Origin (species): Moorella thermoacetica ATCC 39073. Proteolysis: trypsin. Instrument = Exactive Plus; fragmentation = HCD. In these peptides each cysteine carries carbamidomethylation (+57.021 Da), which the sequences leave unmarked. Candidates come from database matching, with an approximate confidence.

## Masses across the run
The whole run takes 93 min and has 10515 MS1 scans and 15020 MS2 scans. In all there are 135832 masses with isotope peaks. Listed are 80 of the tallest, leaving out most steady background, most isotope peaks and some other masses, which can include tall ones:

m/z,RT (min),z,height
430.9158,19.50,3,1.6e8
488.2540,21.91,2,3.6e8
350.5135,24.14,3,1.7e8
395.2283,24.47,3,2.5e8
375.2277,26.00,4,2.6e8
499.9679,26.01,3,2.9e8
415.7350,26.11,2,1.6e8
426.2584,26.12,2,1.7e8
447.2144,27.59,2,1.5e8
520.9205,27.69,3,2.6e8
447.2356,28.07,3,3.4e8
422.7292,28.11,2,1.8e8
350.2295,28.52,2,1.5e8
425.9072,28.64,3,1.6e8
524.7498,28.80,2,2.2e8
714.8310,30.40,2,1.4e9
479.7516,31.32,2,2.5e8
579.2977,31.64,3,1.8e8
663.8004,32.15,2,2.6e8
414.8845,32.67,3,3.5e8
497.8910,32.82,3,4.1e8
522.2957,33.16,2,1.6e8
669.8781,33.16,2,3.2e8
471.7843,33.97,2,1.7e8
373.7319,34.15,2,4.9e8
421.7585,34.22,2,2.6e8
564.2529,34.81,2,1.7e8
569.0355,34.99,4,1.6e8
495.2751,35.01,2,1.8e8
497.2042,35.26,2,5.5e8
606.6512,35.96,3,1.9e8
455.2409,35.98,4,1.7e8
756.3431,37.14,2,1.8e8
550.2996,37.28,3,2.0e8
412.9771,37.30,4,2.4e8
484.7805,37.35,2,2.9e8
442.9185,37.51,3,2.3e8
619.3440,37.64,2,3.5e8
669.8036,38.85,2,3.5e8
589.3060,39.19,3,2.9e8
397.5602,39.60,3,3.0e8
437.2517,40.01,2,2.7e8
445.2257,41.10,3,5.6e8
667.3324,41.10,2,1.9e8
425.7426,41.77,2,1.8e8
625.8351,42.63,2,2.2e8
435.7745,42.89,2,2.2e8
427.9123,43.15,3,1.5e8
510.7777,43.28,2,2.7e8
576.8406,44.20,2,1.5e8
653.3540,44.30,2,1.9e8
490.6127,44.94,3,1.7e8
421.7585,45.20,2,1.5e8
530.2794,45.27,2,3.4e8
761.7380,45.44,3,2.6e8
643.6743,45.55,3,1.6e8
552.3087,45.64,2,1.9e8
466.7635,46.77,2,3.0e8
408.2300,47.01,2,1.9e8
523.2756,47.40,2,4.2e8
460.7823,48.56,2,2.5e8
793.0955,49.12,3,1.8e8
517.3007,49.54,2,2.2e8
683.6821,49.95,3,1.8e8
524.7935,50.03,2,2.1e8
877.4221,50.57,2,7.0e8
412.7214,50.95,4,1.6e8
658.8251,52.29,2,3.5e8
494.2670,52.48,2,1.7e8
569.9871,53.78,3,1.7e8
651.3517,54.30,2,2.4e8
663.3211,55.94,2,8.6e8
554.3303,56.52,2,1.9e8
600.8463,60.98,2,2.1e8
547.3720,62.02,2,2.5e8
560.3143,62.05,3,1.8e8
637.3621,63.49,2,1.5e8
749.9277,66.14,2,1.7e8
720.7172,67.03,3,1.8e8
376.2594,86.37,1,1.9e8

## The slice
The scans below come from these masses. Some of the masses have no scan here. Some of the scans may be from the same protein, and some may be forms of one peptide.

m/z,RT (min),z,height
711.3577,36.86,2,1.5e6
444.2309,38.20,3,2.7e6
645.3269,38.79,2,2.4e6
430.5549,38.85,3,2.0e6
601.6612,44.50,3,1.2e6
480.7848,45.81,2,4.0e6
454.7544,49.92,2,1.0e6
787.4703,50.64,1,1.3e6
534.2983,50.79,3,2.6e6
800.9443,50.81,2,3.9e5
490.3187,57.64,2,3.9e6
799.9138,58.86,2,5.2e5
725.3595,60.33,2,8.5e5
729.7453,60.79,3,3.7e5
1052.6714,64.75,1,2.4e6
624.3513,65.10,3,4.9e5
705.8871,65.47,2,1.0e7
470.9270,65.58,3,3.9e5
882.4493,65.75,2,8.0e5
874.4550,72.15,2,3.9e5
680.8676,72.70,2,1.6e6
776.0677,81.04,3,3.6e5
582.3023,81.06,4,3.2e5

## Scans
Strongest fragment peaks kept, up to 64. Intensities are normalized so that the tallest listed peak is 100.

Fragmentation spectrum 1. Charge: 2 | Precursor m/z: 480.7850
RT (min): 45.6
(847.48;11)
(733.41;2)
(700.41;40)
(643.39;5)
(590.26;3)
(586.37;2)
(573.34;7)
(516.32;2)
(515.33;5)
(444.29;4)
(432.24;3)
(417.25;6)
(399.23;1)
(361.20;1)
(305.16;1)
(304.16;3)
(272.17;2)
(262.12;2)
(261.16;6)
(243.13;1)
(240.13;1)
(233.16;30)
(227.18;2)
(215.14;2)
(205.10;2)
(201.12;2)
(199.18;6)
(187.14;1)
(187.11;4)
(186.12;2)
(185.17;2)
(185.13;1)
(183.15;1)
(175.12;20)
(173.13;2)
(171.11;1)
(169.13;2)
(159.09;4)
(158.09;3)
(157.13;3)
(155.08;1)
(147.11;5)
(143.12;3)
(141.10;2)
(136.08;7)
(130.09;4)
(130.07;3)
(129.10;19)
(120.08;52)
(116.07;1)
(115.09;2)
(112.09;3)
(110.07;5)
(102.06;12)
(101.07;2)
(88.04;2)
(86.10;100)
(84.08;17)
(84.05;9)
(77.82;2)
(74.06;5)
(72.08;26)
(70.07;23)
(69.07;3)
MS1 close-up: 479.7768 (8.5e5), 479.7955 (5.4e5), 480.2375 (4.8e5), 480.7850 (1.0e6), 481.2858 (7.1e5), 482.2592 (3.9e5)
Labelled peaks:
* 175.12 = y1 +R
* 444.29 = y4 +GLV
* 515.33 = y5 +A
* 586.37 = y6 +A
* 643.39 = y7 +G
* 700.41 = y8 +G
* 847.48 = y9 +F
* 261.16 = b2 +IF
* 158.09 = y1-NH3
* 233.16 = a2
* 143.12 = internal-GL-CO
* 171.11 = internal-GL
* 205.10 = internal-FG
* 262.12 = internal-FGG
* 72.08 = V immonium
* 86.10 = L/I immonium
* 112.09 = R-NH3 immonium
* 120.08 = F immonium
Likeliest peptide: IFGGAAGLVR (confidence 0.99)

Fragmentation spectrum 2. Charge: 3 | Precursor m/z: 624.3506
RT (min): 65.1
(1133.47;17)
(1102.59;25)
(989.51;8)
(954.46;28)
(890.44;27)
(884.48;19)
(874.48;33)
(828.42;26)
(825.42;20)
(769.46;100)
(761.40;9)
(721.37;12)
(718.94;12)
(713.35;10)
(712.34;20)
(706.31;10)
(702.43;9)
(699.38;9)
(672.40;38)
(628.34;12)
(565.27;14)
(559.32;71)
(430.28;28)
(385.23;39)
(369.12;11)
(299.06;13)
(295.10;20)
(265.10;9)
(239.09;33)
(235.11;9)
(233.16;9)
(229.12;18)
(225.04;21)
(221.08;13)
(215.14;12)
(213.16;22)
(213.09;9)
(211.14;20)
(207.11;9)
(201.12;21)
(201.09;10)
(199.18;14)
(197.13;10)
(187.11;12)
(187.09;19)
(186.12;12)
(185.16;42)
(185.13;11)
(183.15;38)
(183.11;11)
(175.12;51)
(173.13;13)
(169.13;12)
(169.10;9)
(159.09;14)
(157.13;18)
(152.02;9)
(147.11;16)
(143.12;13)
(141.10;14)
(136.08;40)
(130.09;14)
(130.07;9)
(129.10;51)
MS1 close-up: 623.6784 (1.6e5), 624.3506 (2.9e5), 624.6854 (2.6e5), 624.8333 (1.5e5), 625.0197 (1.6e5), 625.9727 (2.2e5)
Labelled peaks:
* 175.12 = y1 +R
* 430.28 = y4 +AAI
* 559.32 = y5 +E
* 672.40 = y6 +L
* 769.46 = y7 +P
* 385.23 = y7++
* 884.48 = y8 +D
* 213.16 = b2 +IV
* 874.48 = b9
* 1102.59 = b11 +LD
* 185.16 = a2
Likeliest peptide: IVALHDGPALDPLEAAIR (confidence 0.90)

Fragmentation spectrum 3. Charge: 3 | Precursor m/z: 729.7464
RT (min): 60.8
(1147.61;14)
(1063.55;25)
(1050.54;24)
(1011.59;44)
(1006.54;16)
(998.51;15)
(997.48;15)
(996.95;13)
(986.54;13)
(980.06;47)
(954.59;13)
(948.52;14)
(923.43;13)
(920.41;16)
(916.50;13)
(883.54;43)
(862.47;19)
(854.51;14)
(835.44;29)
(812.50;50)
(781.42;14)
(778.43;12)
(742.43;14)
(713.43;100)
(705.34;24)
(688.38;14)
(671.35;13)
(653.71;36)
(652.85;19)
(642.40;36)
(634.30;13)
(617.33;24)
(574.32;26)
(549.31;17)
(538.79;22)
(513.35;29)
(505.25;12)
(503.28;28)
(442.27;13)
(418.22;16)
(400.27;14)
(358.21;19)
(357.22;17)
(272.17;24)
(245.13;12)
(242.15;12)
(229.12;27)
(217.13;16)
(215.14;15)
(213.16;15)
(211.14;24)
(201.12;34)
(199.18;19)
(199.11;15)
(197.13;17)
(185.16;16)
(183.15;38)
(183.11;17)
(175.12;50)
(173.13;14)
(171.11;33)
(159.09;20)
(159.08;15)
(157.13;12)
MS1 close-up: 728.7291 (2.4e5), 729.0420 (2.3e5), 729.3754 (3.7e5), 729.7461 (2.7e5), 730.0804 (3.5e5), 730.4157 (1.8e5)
Labelled peaks:
* 175.12 = y1 +R
* 272.17 = y2 +P
* 400.27 = y3 +K
* 513.35 = y4 +I
* 642.40 = y5 +E
* 713.43 = y6 +A
* 357.22 = y6++
* 812.50 = y7 +V
* 883.54 = y8 +A
* 442.27 = y8++
* 1011.59 = y10 +GA
* 980.06 = y20++
* 653.71 = y20+++
* 229.12 = b2 +LD
* 1006.54 = b10
* 1063.55 = b11 +G
* 617.33 = b13++ +LG
* 652.85 = b14++ +A
* 688.38 = b15++ +A
* 201.12 = a2
* 171.11 = internal-GL
* 242.15 = internal-LAG
Likeliest peptide: LDPAGRPDLAGLGAAVAEIKPR (confidence 0.99)

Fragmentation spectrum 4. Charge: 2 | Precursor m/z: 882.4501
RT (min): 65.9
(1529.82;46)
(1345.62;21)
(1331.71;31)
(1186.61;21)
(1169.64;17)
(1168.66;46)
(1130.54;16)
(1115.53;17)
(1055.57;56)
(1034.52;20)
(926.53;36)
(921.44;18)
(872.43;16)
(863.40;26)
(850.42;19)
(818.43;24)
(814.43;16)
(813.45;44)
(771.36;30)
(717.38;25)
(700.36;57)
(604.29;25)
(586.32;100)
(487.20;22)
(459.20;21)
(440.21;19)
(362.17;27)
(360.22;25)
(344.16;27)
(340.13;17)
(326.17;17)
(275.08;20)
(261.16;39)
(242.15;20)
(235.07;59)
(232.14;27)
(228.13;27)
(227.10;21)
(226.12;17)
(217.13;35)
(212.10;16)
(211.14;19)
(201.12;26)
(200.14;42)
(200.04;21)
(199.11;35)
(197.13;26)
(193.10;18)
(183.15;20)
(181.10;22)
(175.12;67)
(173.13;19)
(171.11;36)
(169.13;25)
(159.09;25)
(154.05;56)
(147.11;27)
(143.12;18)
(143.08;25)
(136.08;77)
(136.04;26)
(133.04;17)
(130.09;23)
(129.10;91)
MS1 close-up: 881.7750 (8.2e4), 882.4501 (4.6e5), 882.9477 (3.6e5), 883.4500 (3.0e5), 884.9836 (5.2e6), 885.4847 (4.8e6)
Labelled peaks:
* 147.11 = y1 +K
* 261.16 = y2 +N
* 360.22 = y3 +V
* 586.32 = y5 +PE
* 700.36 = y6 +N
* 813.45 = y7 +L
* 926.53 = y8 +L
* 1055.57 = y9 +E
* 1168.66 = y10 +L
* 1331.71 = y11 +Y
* 1529.82 = y13 +PT
* 235.07 = b2 +SM[Oxidation]
* 129.10 = y1-H2O
* 130.09 = y1-NH3
* 326.17 = internal-PEV
* 344.16 = internal-PTY-H2O
* 362.17 = internal-PTY
* 440.21 = internal-NPEV
* 604.29 = internal-PTYLE
* 717.38 = internal-PTYLEL
* 136.08 = Y immonium
Likeliest peptide: SM[Oxidation]PTYLELLNPEVNK (confidence 0.99)

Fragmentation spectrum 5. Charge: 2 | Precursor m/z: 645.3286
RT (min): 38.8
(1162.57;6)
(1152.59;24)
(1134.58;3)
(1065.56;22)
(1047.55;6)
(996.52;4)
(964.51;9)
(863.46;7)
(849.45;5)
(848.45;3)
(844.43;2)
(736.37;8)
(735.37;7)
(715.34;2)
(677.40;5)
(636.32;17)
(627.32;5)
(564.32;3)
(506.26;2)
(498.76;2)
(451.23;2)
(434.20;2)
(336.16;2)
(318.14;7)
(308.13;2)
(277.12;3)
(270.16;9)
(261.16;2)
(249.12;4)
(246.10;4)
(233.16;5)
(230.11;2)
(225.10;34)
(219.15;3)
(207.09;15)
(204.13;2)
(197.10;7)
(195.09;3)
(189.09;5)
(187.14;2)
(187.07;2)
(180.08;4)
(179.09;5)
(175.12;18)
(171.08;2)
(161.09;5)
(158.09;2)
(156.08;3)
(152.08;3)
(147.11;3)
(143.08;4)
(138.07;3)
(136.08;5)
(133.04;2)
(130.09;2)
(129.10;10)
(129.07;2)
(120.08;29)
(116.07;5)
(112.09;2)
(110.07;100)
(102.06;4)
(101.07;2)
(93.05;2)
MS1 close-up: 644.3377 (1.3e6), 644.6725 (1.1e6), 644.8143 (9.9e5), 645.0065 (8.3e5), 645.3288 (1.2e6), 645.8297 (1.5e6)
Labelled peaks:
* 175.12 = y1 +R
* 451.23 = y3 +FE
* 564.32 = y4 +L
* 677.40 = y5 +I
* 863.46 = y7 +GE
* 964.51 = y8 +T
* 1065.56 = y9 +T
* 1152.59 = y10 +S
* 225.10 = b2 +HS
* 158.09 = y1-NH3
* 434.20 = y3-NH3
* 1047.55 = y9-H2O
* 1134.58 = y10-H2O
* 207.09 = b2-H2O
* 308.13 = b3-H2O
* 197.10 = a2
* 636.32 = prec-H2O++
* 161.09 = internal-ST-CO
* 171.08 = internal-ST-H2O
* 187.07 = internal-GE
* 189.09 = internal-ST
* 233.16 = internal-LF-CO
* 249.12 = internal-FE-CO
* 261.16 = internal-LF
* 277.12 = internal-FE
* 102.06 = E immonium
* 110.07 = H immonium
* 112.09 = R-NH3 immonium
* 120.08 = F immonium
Likeliest peptide: HSTTGEILFER (confidence 0.99)

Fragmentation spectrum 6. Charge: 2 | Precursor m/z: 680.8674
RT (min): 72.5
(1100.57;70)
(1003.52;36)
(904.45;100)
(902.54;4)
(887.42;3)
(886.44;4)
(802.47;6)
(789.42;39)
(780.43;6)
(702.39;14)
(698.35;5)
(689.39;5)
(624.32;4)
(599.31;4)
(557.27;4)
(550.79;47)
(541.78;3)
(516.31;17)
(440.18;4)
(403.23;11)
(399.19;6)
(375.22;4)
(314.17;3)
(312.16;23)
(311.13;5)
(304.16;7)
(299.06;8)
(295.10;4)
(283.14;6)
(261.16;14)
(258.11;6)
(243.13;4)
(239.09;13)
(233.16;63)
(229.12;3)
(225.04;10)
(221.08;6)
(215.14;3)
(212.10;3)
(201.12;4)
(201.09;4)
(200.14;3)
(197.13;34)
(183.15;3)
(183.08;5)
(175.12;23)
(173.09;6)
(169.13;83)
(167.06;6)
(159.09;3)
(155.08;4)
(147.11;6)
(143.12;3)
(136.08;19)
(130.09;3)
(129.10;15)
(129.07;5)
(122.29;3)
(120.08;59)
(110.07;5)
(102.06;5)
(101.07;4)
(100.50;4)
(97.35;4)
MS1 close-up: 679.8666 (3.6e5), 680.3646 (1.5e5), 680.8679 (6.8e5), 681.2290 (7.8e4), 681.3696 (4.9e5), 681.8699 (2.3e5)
Labelled peaks:
* 175.12 = y1 +R
* 304.16 = y2 +E
* 403.23 = y3 +V
* 516.31 = y4 +L
* 702.39 = y5 +W
* 789.42 = y6 +S
* 904.45 = y7 +D
* 1003.52 = y8 +V
* 1100.57 = y9 +P
* 550.79 = y9++
* 624.32 = y10++ +F
* 261.16 = b2 +LF
* 886.44 = y7-H2O
* 887.42 = y7-NH3
* 541.78 = y9-H2O++
* 233.16 = a2
* 169.13 = internal-PV-CO
* 197.13 = internal-PV
* 201.12 = internal-VE-CO
* 229.12 = internal-VE
* 312.16 = internal-PVD
* 399.19 = internal-PVDS
* 698.35 = internal-PVDSWL
* 102.06 = E immonium
* 120.08 = F immonium
* 159.09 = W immonium
Likeliest peptide: LFPVDSWLVER (confidence 0.99)

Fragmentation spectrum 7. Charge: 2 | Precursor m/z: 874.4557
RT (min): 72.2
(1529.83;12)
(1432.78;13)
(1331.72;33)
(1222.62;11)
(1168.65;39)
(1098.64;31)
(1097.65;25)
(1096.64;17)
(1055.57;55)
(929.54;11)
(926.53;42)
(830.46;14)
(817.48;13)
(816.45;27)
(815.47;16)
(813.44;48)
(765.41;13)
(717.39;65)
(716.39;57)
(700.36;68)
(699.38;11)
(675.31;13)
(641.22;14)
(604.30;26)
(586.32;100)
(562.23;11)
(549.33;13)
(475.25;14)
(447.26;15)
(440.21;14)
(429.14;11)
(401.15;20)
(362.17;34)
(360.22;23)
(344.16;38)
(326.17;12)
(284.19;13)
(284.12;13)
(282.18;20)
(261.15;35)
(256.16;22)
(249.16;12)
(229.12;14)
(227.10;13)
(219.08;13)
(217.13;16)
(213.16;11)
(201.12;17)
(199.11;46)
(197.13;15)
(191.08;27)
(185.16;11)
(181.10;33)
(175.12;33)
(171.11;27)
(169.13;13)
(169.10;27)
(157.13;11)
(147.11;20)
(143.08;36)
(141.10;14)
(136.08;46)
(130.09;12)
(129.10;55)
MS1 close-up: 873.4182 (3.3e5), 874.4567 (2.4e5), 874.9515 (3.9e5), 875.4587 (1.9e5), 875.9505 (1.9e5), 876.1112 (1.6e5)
Against scan 4, the neutral mass is about 15.99 Da lighter. Shared peaks include that scan's y3, y5, y6, y7, y8, y9, y10 and y11. Moved by the same mass: that scan's b2 to 219.08.
Labelled peaks:
* 147.11 = y1 +K
* 261.15 = y2 +N
* 360.22 = y3 +V
* 586.32 = y5 +PE
* 700.36 = y6 +N
* 813.44 = y7 +L
* 926.53 = y8 +L
* 1055.57 = y9 +E
* 1168.65 = y10 +L
* 1331.72 = y11 +Y
* 765.41 = y13++ +PT
* 219.08 = b2 +SM
* 129.10 = y1-H2O
* 130.09 = y1-NH3
* 562.23 = b5-H2O
* 675.31 = b6-H2O
* 191.08 = a2
* 326.17 = internal-PEV
* 344.16 = internal-PTY-H2O
* 362.17 = internal-PTY
* 440.21 = internal-NPEV
* 475.25 = internal-PTYL
* 604.30 = internal-PTYLE
* 136.08 = Y immonium
Likeliest peptide: SMPTYLELLNPEVNK (confidence 0.90)

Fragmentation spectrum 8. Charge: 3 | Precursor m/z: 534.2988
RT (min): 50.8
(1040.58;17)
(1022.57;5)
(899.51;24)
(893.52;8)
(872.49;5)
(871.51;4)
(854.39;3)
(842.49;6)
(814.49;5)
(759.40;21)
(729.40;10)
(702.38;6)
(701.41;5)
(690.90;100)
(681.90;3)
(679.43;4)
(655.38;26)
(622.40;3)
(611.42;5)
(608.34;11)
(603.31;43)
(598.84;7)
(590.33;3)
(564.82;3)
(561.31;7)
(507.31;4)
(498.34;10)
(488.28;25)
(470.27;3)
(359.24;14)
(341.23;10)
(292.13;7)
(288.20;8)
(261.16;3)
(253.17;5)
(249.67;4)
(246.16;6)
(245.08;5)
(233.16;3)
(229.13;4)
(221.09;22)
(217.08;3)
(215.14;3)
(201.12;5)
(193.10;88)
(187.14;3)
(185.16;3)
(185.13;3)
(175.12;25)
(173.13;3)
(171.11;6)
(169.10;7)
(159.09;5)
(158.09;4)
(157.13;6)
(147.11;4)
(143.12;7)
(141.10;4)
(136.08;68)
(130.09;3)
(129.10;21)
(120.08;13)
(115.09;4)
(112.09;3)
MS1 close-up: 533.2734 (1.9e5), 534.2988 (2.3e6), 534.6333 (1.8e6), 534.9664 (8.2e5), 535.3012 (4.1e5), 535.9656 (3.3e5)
Labelled peaks:
* 175.12 = y1 +R
* 246.16 = y2 +A
* 359.24 = y3 +L
* 488.28 = y4 +E
* 603.31 = y5 +D
* 702.38 = y6 +V
* 759.40 = y7 +G
* 872.49 = y8 +L
* 1040.58 = y10 +PA
* 598.84 = y11++ +R
* 655.38 = y12++ +L
* 690.90 = y13++ +A
* 221.09 = b2 +GY
* 292.13 = b3 +A
* 561.31 = b5 +LR
* 729.40 = b7 +PA
* 842.49 = b8 +L
* 899.51 = b9 +G
* 158.09 = y1-NH3
* 229.13 = y2-NH3
* 341.23 = y3-H2O
* 470.27 = y4-H2O
* 1022.57 = y10-H2O
* 590.33 = y11-NH3++
* 681.90 = y13-H2O++
* 193.10 = a2
* 701.41 = a7
* 814.49 = a8
* 871.51 = a9
* 141.10 = internal-PA-CO
* 143.12 = internal-LG-CO
* 157.13 = internal-AL-CO
* 169.10 = internal-PA
* 171.11 = internal-LG
* 185.13 = internal-AL
* 217.08 = internal-DE-CO
* 245.08 = internal-DE
* 112.09 = R-NH3 immonium
* 136.08 = Y immonium
Likeliest peptide: GYALRPALGVDELAR (confidence 0.99)

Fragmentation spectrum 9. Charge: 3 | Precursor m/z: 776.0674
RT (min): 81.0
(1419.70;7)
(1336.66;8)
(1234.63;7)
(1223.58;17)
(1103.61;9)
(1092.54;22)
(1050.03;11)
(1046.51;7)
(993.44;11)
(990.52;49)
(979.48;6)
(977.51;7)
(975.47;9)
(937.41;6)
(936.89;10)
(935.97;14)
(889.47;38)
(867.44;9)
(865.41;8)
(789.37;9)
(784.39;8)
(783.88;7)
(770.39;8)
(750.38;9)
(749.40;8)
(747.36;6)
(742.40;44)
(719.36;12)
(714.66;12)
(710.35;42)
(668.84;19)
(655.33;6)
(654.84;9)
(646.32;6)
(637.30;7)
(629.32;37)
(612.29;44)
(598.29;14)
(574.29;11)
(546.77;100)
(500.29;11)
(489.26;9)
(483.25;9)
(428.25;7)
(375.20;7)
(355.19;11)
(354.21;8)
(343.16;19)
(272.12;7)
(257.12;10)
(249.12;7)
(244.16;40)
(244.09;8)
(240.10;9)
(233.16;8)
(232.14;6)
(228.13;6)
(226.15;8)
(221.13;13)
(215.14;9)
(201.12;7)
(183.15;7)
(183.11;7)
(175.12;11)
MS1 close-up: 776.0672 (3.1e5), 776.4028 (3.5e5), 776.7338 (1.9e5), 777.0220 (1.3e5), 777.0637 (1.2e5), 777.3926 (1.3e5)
Labelled peaks:
* 244.16 = y2 +PK
* 629.32 = y5 +EQQ
* 742.40 = y6 +L
* 889.47 = y7 +F
* 990.52 = y8 +T
* 1103.61 = y9 +L
* 1234.63 = y10 +M
* 867.44 = y14++
* 935.97 = y15++ +H
* 1050.03 = y17++ +DL
* 228.13 = b3 +AGV
* 343.16 = b4 +D
* 749.40 = b7 +LHR
* 375.20 = b7++
* 977.51 = b9 +VE
* 489.26 = b9++
* 1092.54 = b10 +D
* 546.77 = b10++
* 1223.58 = b11 +M
* 612.29 = b11++
* 1336.66 = b12 +L
* 668.84 = b12++
* 719.36 = b13++ +T
* 226.15 = y2-H2O
* 354.21 = y3-H2O
* 355.19 = y3-NH3
* 483.25 = y4-NH3
* 1419.70 = b13-H2O
* 710.35 = b13-H2O++
* 783.88 = b14-H2O++
* 770.39 = prec-NH3+++
* 215.14 = internal-LT
* 221.13 = internal-TF-CO
* 249.12 = internal-TF
* 257.12 = internal-QQ
* 272.12 = internal-GVD
* 784.39 = b14-H2O++ isotope
Likeliest peptide: AGVDLHRVEDMLTFLEQQPK (confidence 0.99)

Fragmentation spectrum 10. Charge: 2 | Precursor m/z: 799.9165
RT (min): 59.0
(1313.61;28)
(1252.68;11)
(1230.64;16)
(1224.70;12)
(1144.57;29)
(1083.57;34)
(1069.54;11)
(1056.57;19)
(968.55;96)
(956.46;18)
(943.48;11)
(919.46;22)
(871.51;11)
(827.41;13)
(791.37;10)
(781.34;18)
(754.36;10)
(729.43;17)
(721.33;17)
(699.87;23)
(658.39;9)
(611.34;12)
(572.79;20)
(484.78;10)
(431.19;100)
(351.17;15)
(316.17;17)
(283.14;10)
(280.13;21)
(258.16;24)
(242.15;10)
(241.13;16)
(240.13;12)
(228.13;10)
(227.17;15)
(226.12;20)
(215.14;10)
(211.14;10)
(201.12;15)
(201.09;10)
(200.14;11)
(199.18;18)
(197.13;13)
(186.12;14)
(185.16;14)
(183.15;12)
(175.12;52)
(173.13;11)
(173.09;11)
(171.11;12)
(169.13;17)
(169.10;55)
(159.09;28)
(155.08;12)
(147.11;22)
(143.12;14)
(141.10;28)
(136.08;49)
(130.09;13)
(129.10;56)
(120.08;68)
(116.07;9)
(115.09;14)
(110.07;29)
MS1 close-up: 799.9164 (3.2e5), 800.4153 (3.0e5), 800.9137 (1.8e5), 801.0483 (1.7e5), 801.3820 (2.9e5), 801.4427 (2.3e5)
Labelled peaks:
* 147.11 = y1 +K
* 658.39 = y7
* 729.43 = y8 +A
* 871.51 = y10 +AA
* 968.55 = y11 +P
* 484.78 = y11++
* 1083.57 = y12 +D
* 1230.64 = y13 +F
* 699.87 = y15++ +PA
* 201.09 = b2 +EA
* 129.10 = y1-H2O
* 130.09 = y1-NH3
* 200.14 = y2-H2O
* 201.12 = y2-NH3
* 280.13 = b3-H2O
* 351.17 = b4-H2O
* 781.34 = b8-H2O
* 173.09 = a2
* 240.13 = internal-APA
* 316.17 = internal-PAF
* 431.19 = internal-PAFD
* 120.08 = F immonium
Likeliest peptide: EAPAFDPAAAAANLAAK (confidence 0.90)
Probably co-isolated: WVDELESEHWLR, 2+, precursor 799.88. Ions: y1 175.12, y4 611.34, y6 827.41, y7 956.46, y8 1069.54, y10 1313.61

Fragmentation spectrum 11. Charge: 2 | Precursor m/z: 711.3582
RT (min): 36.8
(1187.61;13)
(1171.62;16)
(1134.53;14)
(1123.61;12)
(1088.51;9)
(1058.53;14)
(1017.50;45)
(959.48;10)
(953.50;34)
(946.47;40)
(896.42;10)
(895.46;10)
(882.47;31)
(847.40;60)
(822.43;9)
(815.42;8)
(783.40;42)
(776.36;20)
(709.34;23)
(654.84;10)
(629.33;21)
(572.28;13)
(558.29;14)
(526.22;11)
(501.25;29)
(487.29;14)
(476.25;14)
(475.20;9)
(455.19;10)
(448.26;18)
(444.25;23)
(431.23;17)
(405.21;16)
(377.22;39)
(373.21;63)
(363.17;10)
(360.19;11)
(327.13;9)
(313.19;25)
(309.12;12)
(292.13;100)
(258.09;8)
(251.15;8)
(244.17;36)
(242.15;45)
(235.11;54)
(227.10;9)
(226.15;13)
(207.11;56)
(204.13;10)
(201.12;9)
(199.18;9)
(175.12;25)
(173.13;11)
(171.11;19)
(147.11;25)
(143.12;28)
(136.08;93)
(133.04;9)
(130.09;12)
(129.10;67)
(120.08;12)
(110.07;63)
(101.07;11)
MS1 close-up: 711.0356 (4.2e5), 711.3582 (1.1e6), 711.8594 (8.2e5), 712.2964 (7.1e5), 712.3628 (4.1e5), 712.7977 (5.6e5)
Labelled peaks:
* 147.11 = y1 +K
* 373.21 = y3 +PE
* 444.25 = y4 +A
* 558.29 = y5 +N
* 629.33 = y6 +A
* 776.36 = y7 +M[Oxidation]
* 847.40 = y8 +A
* 946.47 = y9 +V
* 1017.50 = y10 +A
* 1187.61 = y12 +GL
* 235.11 = b2 +YA
* 292.13 = b3 +G
* 405.21 = b4 +L
* 476.25 = b5 +A
* 129.10 = y1-H2O
* 130.09 = y1-NH3
* 783.40 = y8-CH4SO
* 882.47 = y9-CH4SO
* 953.50 = y10-CH4SO
* 1123.61 = y12-CH4SO
* 207.11 = a2
* 377.22 = a4
* 448.26 = a5
* 143.12 = internal-GL-CO
* 171.11 = internal-GL
* 227.10 = internal-PE
* 242.15 = internal-AGL
* 313.19 = internal-AGLA
* 136.08 = Y immonium
Likeliest peptide: YAGLAVAM[Oxidation]ANAPEK (confidence 0.98)

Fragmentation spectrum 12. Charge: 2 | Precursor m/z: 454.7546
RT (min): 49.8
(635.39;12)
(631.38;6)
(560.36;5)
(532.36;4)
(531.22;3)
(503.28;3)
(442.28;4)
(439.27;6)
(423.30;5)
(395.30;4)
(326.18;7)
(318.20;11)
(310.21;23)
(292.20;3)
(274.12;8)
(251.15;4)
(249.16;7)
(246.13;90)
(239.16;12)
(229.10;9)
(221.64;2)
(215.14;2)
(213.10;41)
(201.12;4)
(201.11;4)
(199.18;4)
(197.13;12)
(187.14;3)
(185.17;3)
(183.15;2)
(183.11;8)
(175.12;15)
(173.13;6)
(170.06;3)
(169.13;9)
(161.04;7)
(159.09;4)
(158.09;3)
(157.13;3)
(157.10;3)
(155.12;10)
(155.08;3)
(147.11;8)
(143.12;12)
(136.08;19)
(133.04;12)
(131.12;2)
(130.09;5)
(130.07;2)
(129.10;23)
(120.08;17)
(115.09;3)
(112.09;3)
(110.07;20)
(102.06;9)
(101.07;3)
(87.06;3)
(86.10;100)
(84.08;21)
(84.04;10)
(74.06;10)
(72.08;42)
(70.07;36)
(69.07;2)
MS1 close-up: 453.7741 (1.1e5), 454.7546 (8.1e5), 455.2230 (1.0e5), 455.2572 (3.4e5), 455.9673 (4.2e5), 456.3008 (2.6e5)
Labelled peaks:
* 213.10 = y2 +HG
* 326.18 = y3 +I
* 439.27 = y4 +L
* 635.39 = y6 +PV
* 318.20 = y6++
* 274.12 = b2 +CL
* 133.04 = a1
* 246.13 = a2
* 169.13 = internal-PV-CO
* 197.13 = internal-PV
* 251.15 = internal-IH
* 310.21 = internal-LPV
* 423.30 = internal-LPVL
* 560.36 = internal-PVLIH
* 70.07 = P immonium
* 72.08 = V immonium
* 86.10 = L/I immonium
* 110.07 = H immonium
Likeliest peptide: CLPVLIHG (confidence 0.98)

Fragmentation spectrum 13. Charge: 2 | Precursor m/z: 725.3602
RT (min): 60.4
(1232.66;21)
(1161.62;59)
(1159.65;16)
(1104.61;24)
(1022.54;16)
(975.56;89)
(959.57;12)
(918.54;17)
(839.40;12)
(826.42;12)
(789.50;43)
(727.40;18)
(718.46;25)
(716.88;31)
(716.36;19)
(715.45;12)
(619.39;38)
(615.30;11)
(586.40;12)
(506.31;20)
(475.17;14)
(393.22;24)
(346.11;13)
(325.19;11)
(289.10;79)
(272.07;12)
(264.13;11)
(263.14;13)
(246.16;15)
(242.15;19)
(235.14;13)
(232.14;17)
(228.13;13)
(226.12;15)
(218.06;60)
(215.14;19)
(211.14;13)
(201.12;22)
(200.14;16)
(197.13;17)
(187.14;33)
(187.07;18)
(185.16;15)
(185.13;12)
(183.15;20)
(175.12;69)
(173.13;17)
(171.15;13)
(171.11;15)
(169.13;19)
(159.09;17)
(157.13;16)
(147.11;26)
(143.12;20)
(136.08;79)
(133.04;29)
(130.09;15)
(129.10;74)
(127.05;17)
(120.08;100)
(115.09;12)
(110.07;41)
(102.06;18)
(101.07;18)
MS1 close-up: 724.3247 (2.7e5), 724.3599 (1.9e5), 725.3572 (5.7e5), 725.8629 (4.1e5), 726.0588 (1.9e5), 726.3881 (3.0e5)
Labelled peaks:
* 175.12 = y1 +R
* 246.16 = y2 +A
* 393.22 = y3 +F
* 506.31 = y4 +L
* 619.39 = y5 +L
* 718.46 = y6 +V
* 789.50 = y7 +A
* 918.54 = y8 +E
* 975.56 = y9 +G
* 1104.61 = y10 +E
* 1161.62 = y11 +G
* 1232.66 = y12 +A
* 218.06 = b2 +CG
* 289.10 = b3 +A
* 133.04 = a1
* 716.36 = prec-H2O++
* 143.12 = internal-AV-CO
* 171.11 = internal-AV
* 187.07 = internal-GE
* 102.06 = E immonium
* 120.08 = F immonium
Likeliest peptide: CGAGEGEAVLLFAR (confidence 0.99)

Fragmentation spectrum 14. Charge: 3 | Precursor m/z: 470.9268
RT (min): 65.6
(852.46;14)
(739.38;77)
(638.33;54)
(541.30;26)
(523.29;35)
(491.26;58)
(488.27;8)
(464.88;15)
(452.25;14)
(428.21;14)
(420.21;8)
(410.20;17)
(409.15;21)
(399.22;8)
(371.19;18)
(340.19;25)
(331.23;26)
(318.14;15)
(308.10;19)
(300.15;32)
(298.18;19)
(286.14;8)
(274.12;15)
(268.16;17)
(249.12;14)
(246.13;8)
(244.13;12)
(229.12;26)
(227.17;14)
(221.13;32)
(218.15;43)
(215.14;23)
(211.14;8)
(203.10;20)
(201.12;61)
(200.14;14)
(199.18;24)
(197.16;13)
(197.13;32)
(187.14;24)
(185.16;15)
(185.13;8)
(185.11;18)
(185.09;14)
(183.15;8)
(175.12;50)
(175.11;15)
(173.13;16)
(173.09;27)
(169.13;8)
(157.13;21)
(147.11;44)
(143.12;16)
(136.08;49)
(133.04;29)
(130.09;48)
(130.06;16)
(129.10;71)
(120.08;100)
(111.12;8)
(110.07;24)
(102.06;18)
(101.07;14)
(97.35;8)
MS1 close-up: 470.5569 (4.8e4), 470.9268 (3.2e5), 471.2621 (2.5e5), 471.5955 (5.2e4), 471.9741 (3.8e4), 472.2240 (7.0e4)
Labelled peaks:
* 147.11 = y1 +K
* 218.15 = y2 +A
* 331.23 = y3 +L
* 491.26 = y4 +C
* 638.33 = y5 +F
* 739.38 = y6 +T
* 852.46 = y7 +I
* 203.10 = b2 +TT
* 488.27 = b5 +LTA
* 129.10 = y1-H2O
* 130.09 = y1-NH3
* 200.14 = y2-H2O
* 201.12 = y2-NH3
* 185.09 = b2-H2O
* 298.18 = b3-H2O
* 399.22 = b4-H2O
* 541.30 = b6-H2O
* 175.11 = a2
* 157.13 = internal-AI-CO
* 173.09 = internal-TA
* 185.13 = internal-AI
* 187.14 = internal-TL-CO
* 197.13 = internal-TL-H2O
* 215.14 = internal-TL
* 221.13 = internal-TF-CO
* 244.13 = internal-TAA
* 246.13 = internal-CL-CO
* 249.12 = internal-TF
* 274.12 = internal-CL
* 308.10 = internal-FC
* 409.15 = internal-TFC
* 120.08 = F immonium
* 133.04 = C(cam) immonium
Likeliest peptide: TTLTAAITFCLAK (confidence 0.99)

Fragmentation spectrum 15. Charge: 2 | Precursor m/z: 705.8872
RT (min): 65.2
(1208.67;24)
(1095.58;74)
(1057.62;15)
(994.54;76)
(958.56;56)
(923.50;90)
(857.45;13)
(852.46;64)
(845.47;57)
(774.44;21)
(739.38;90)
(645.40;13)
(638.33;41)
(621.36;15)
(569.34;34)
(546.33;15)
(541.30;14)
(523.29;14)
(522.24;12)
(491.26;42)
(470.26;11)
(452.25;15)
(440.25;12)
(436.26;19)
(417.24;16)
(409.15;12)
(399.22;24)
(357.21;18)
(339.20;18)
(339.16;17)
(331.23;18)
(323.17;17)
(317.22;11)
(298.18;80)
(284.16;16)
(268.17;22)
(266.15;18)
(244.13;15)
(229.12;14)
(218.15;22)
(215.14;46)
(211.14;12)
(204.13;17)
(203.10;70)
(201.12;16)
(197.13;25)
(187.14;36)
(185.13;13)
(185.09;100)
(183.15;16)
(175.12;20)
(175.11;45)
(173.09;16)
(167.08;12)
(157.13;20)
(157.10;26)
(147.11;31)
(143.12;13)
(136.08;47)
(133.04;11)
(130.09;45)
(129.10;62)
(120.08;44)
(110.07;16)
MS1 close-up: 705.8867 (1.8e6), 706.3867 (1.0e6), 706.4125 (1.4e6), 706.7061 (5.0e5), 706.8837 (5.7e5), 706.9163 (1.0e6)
The same neutral mass as scan 14, in a different charge state and at about the same time. Shared peaks include that scan's b2, y1, y2, y3, y4, y5, y6 and y7.
Labelled peaks:
* 147.11 = y1 +K
* 218.15 = y2 +A
* 331.23 = y3 +L
* 491.26 = y4 +C
* 638.33 = y5 +F
* 739.38 = y6 +T
* 852.46 = y7 +I
* 923.50 = y8 +A
* 994.54 = y9 +A
* 1095.58 = y10 +T
* 1208.67 = y11 +L
* 203.10 = b2 +TT
* 417.24 = b4 +LT
* 129.10 = y1-H2O
* 130.09 = y1-NH3
* 201.12 = y2-NH3
* 185.09 = b2-H2O
* 298.18 = b3-H2O
* 399.22 = b4-H2O
* 470.26 = b5-H2O
* 541.30 = b6-H2O
* 175.11 = a2
* 157.13 = internal-AI-CO
* 173.09 = internal-TA
* 185.13 = internal-AI
* 187.14 = internal-TL-CO
* 197.13 = internal-TL-H2O
* 215.14 = internal-TL
* 244.13 = internal-TAA
* 357.21 = internal-LTAA
* 409.15 = internal-TFC
* 522.24 = internal-ITFC
* 120.08 = F immonium
* 133.04 = C(cam) immonium
Likeliest peptide: TTLTAAITFCLAK (confidence 0.99)

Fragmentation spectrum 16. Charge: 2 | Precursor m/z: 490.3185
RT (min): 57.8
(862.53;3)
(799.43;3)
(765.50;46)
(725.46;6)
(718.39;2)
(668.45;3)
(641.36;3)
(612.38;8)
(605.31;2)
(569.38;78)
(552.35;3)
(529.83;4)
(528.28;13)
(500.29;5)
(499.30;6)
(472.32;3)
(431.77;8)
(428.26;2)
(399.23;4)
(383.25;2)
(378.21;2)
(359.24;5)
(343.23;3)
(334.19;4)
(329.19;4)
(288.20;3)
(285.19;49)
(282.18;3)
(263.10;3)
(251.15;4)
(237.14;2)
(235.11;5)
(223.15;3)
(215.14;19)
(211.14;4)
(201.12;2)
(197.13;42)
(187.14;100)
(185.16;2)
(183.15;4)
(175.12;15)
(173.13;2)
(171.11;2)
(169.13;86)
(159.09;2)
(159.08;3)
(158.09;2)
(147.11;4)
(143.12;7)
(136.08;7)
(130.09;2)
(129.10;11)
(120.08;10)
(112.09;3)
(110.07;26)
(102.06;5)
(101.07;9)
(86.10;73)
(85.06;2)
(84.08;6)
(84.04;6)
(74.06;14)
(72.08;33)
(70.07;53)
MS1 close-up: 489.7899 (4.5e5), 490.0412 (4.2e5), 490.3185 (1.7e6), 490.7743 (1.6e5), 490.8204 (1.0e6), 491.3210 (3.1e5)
Labelled peaks:
* 175.12 = y1 +R
* 288.20 = y2 +L
* 359.24 = y3 +A
* 472.32 = y4 +L
* 569.38 = y5 +P
* 285.19 = y5++
* 668.45 = y6 +V
* 765.50 = y7 +P
* 383.25 = y7++
* 215.14 = b2 +TL
* 158.09 = y1-NH3
* 552.35 = y5-NH3
* 197.13 = b2-H2O
* 74.06 = a1
* 187.14 = a2
* 183.15 = internal-LP-CO
* 211.14 = internal-LP
* 282.18 = internal-PLA
* 70.07 = P immonium
* 72.08 = V immonium
* 86.10 = L/I immonium
* 112.09 = R-NH3 immonium
Likeliest peptide: TLPVPLALR (confidence 0.99)

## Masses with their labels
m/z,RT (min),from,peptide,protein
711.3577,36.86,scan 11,YAGLAVAM[Oxidation]ANAPEK,HAD-superfamily hydrolase subfamily IIB (Q2RLU7)
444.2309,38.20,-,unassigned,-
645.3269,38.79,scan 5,HSTTGEILFER,HAD-superfamily hydrolase subfamily IIB (Q2RLU7)
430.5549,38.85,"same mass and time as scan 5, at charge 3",HSTTGEILFER,HAD-superfamily hydrolase subfamily IIB (Q2RLU7)
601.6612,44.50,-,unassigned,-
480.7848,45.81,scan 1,IFGGAAGLVR,Aluminum resistance (Q2RJF6)
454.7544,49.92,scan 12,CLPVLIHG,"4Fe-4S ferredoxin, iron-sulfur binding protein (Q2RH99)"
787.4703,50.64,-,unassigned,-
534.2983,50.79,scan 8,GYALRPALGVDELAR,Aluminum resistance (Q2RJF6)
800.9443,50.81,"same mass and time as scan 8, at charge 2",GYALRPALGVDELAR,Aluminum resistance (Q2RJF6)
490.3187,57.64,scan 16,TLPVPLALR,HAD-superfamily hydrolase subfamily IIB (Q2RLU7)
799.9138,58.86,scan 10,EAPAFDPAAAAANLAAK,"4Fe-4S ferredoxin, iron-sulfur binding protein (Q2RH99)"
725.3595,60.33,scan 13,CGAGEGEAVLLFAR,"4Fe-4S ferredoxin, iron-sulfur binding protein (Q2RH99)"
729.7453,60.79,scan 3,LDPAGRPDLAGLGAAVAEIKPR,Aluminum resistance (Q2RJF6)
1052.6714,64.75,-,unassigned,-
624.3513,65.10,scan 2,IVALHDGPALDPLEAAIR,HAD-superfamily hydrolase subfamily IIB (Q2RLU7)
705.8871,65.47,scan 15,TTLTAAITFCLAK,tuf
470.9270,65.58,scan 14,TTLTAAITFCLAK,tuf
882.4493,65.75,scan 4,SM[Oxidation]PTYLELLNPEVNK,HAD-superfamily hydrolase subfamily IIB (Q2RLU7)
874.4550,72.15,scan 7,SMPTYLELLNPEVNK,HAD-superfamily hydrolase subfamily IIB (Q2RLU7)
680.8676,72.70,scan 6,LFPVDSWLVER,Aluminum resistance (Q2RJF6)
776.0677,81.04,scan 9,AGVDLHRVEDMLTFLEQQPK,HAD-superfamily hydrolase subfamily IIB (Q2RLU7)
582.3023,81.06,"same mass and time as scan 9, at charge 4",AGVDLHRVEDMLTFLEQQPK,HAD-superfamily hydrolase subfamily IIB (Q2RLU7)

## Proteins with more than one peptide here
- Scans 1, 3, 6 and 8: 4 peptides of Aluminum resistance (Moth_1119, Q2RJF6). These scans cover residues 10-20, 83-92, 153-174 and 183-197 of its 431 residues.
- Scans 2, 4, 5, 7, 9, 11 and 16: 6 peptides of HAD-superfamily hydrolase subfamily IIB (Moth_0257, Q2RLU7). These scans cover residues 74-93, 129-148, 153-170, 182-196 and 229-242 of its 272 residues.
- Scans 10, 12 and 13: 3 peptides of 4Fe-4S ferredoxin, iron-sulfur binding protein (Moth_1890, Q2RH99). These scans cover residues 64-80, 92-105 and 117-124 of its 124 residues.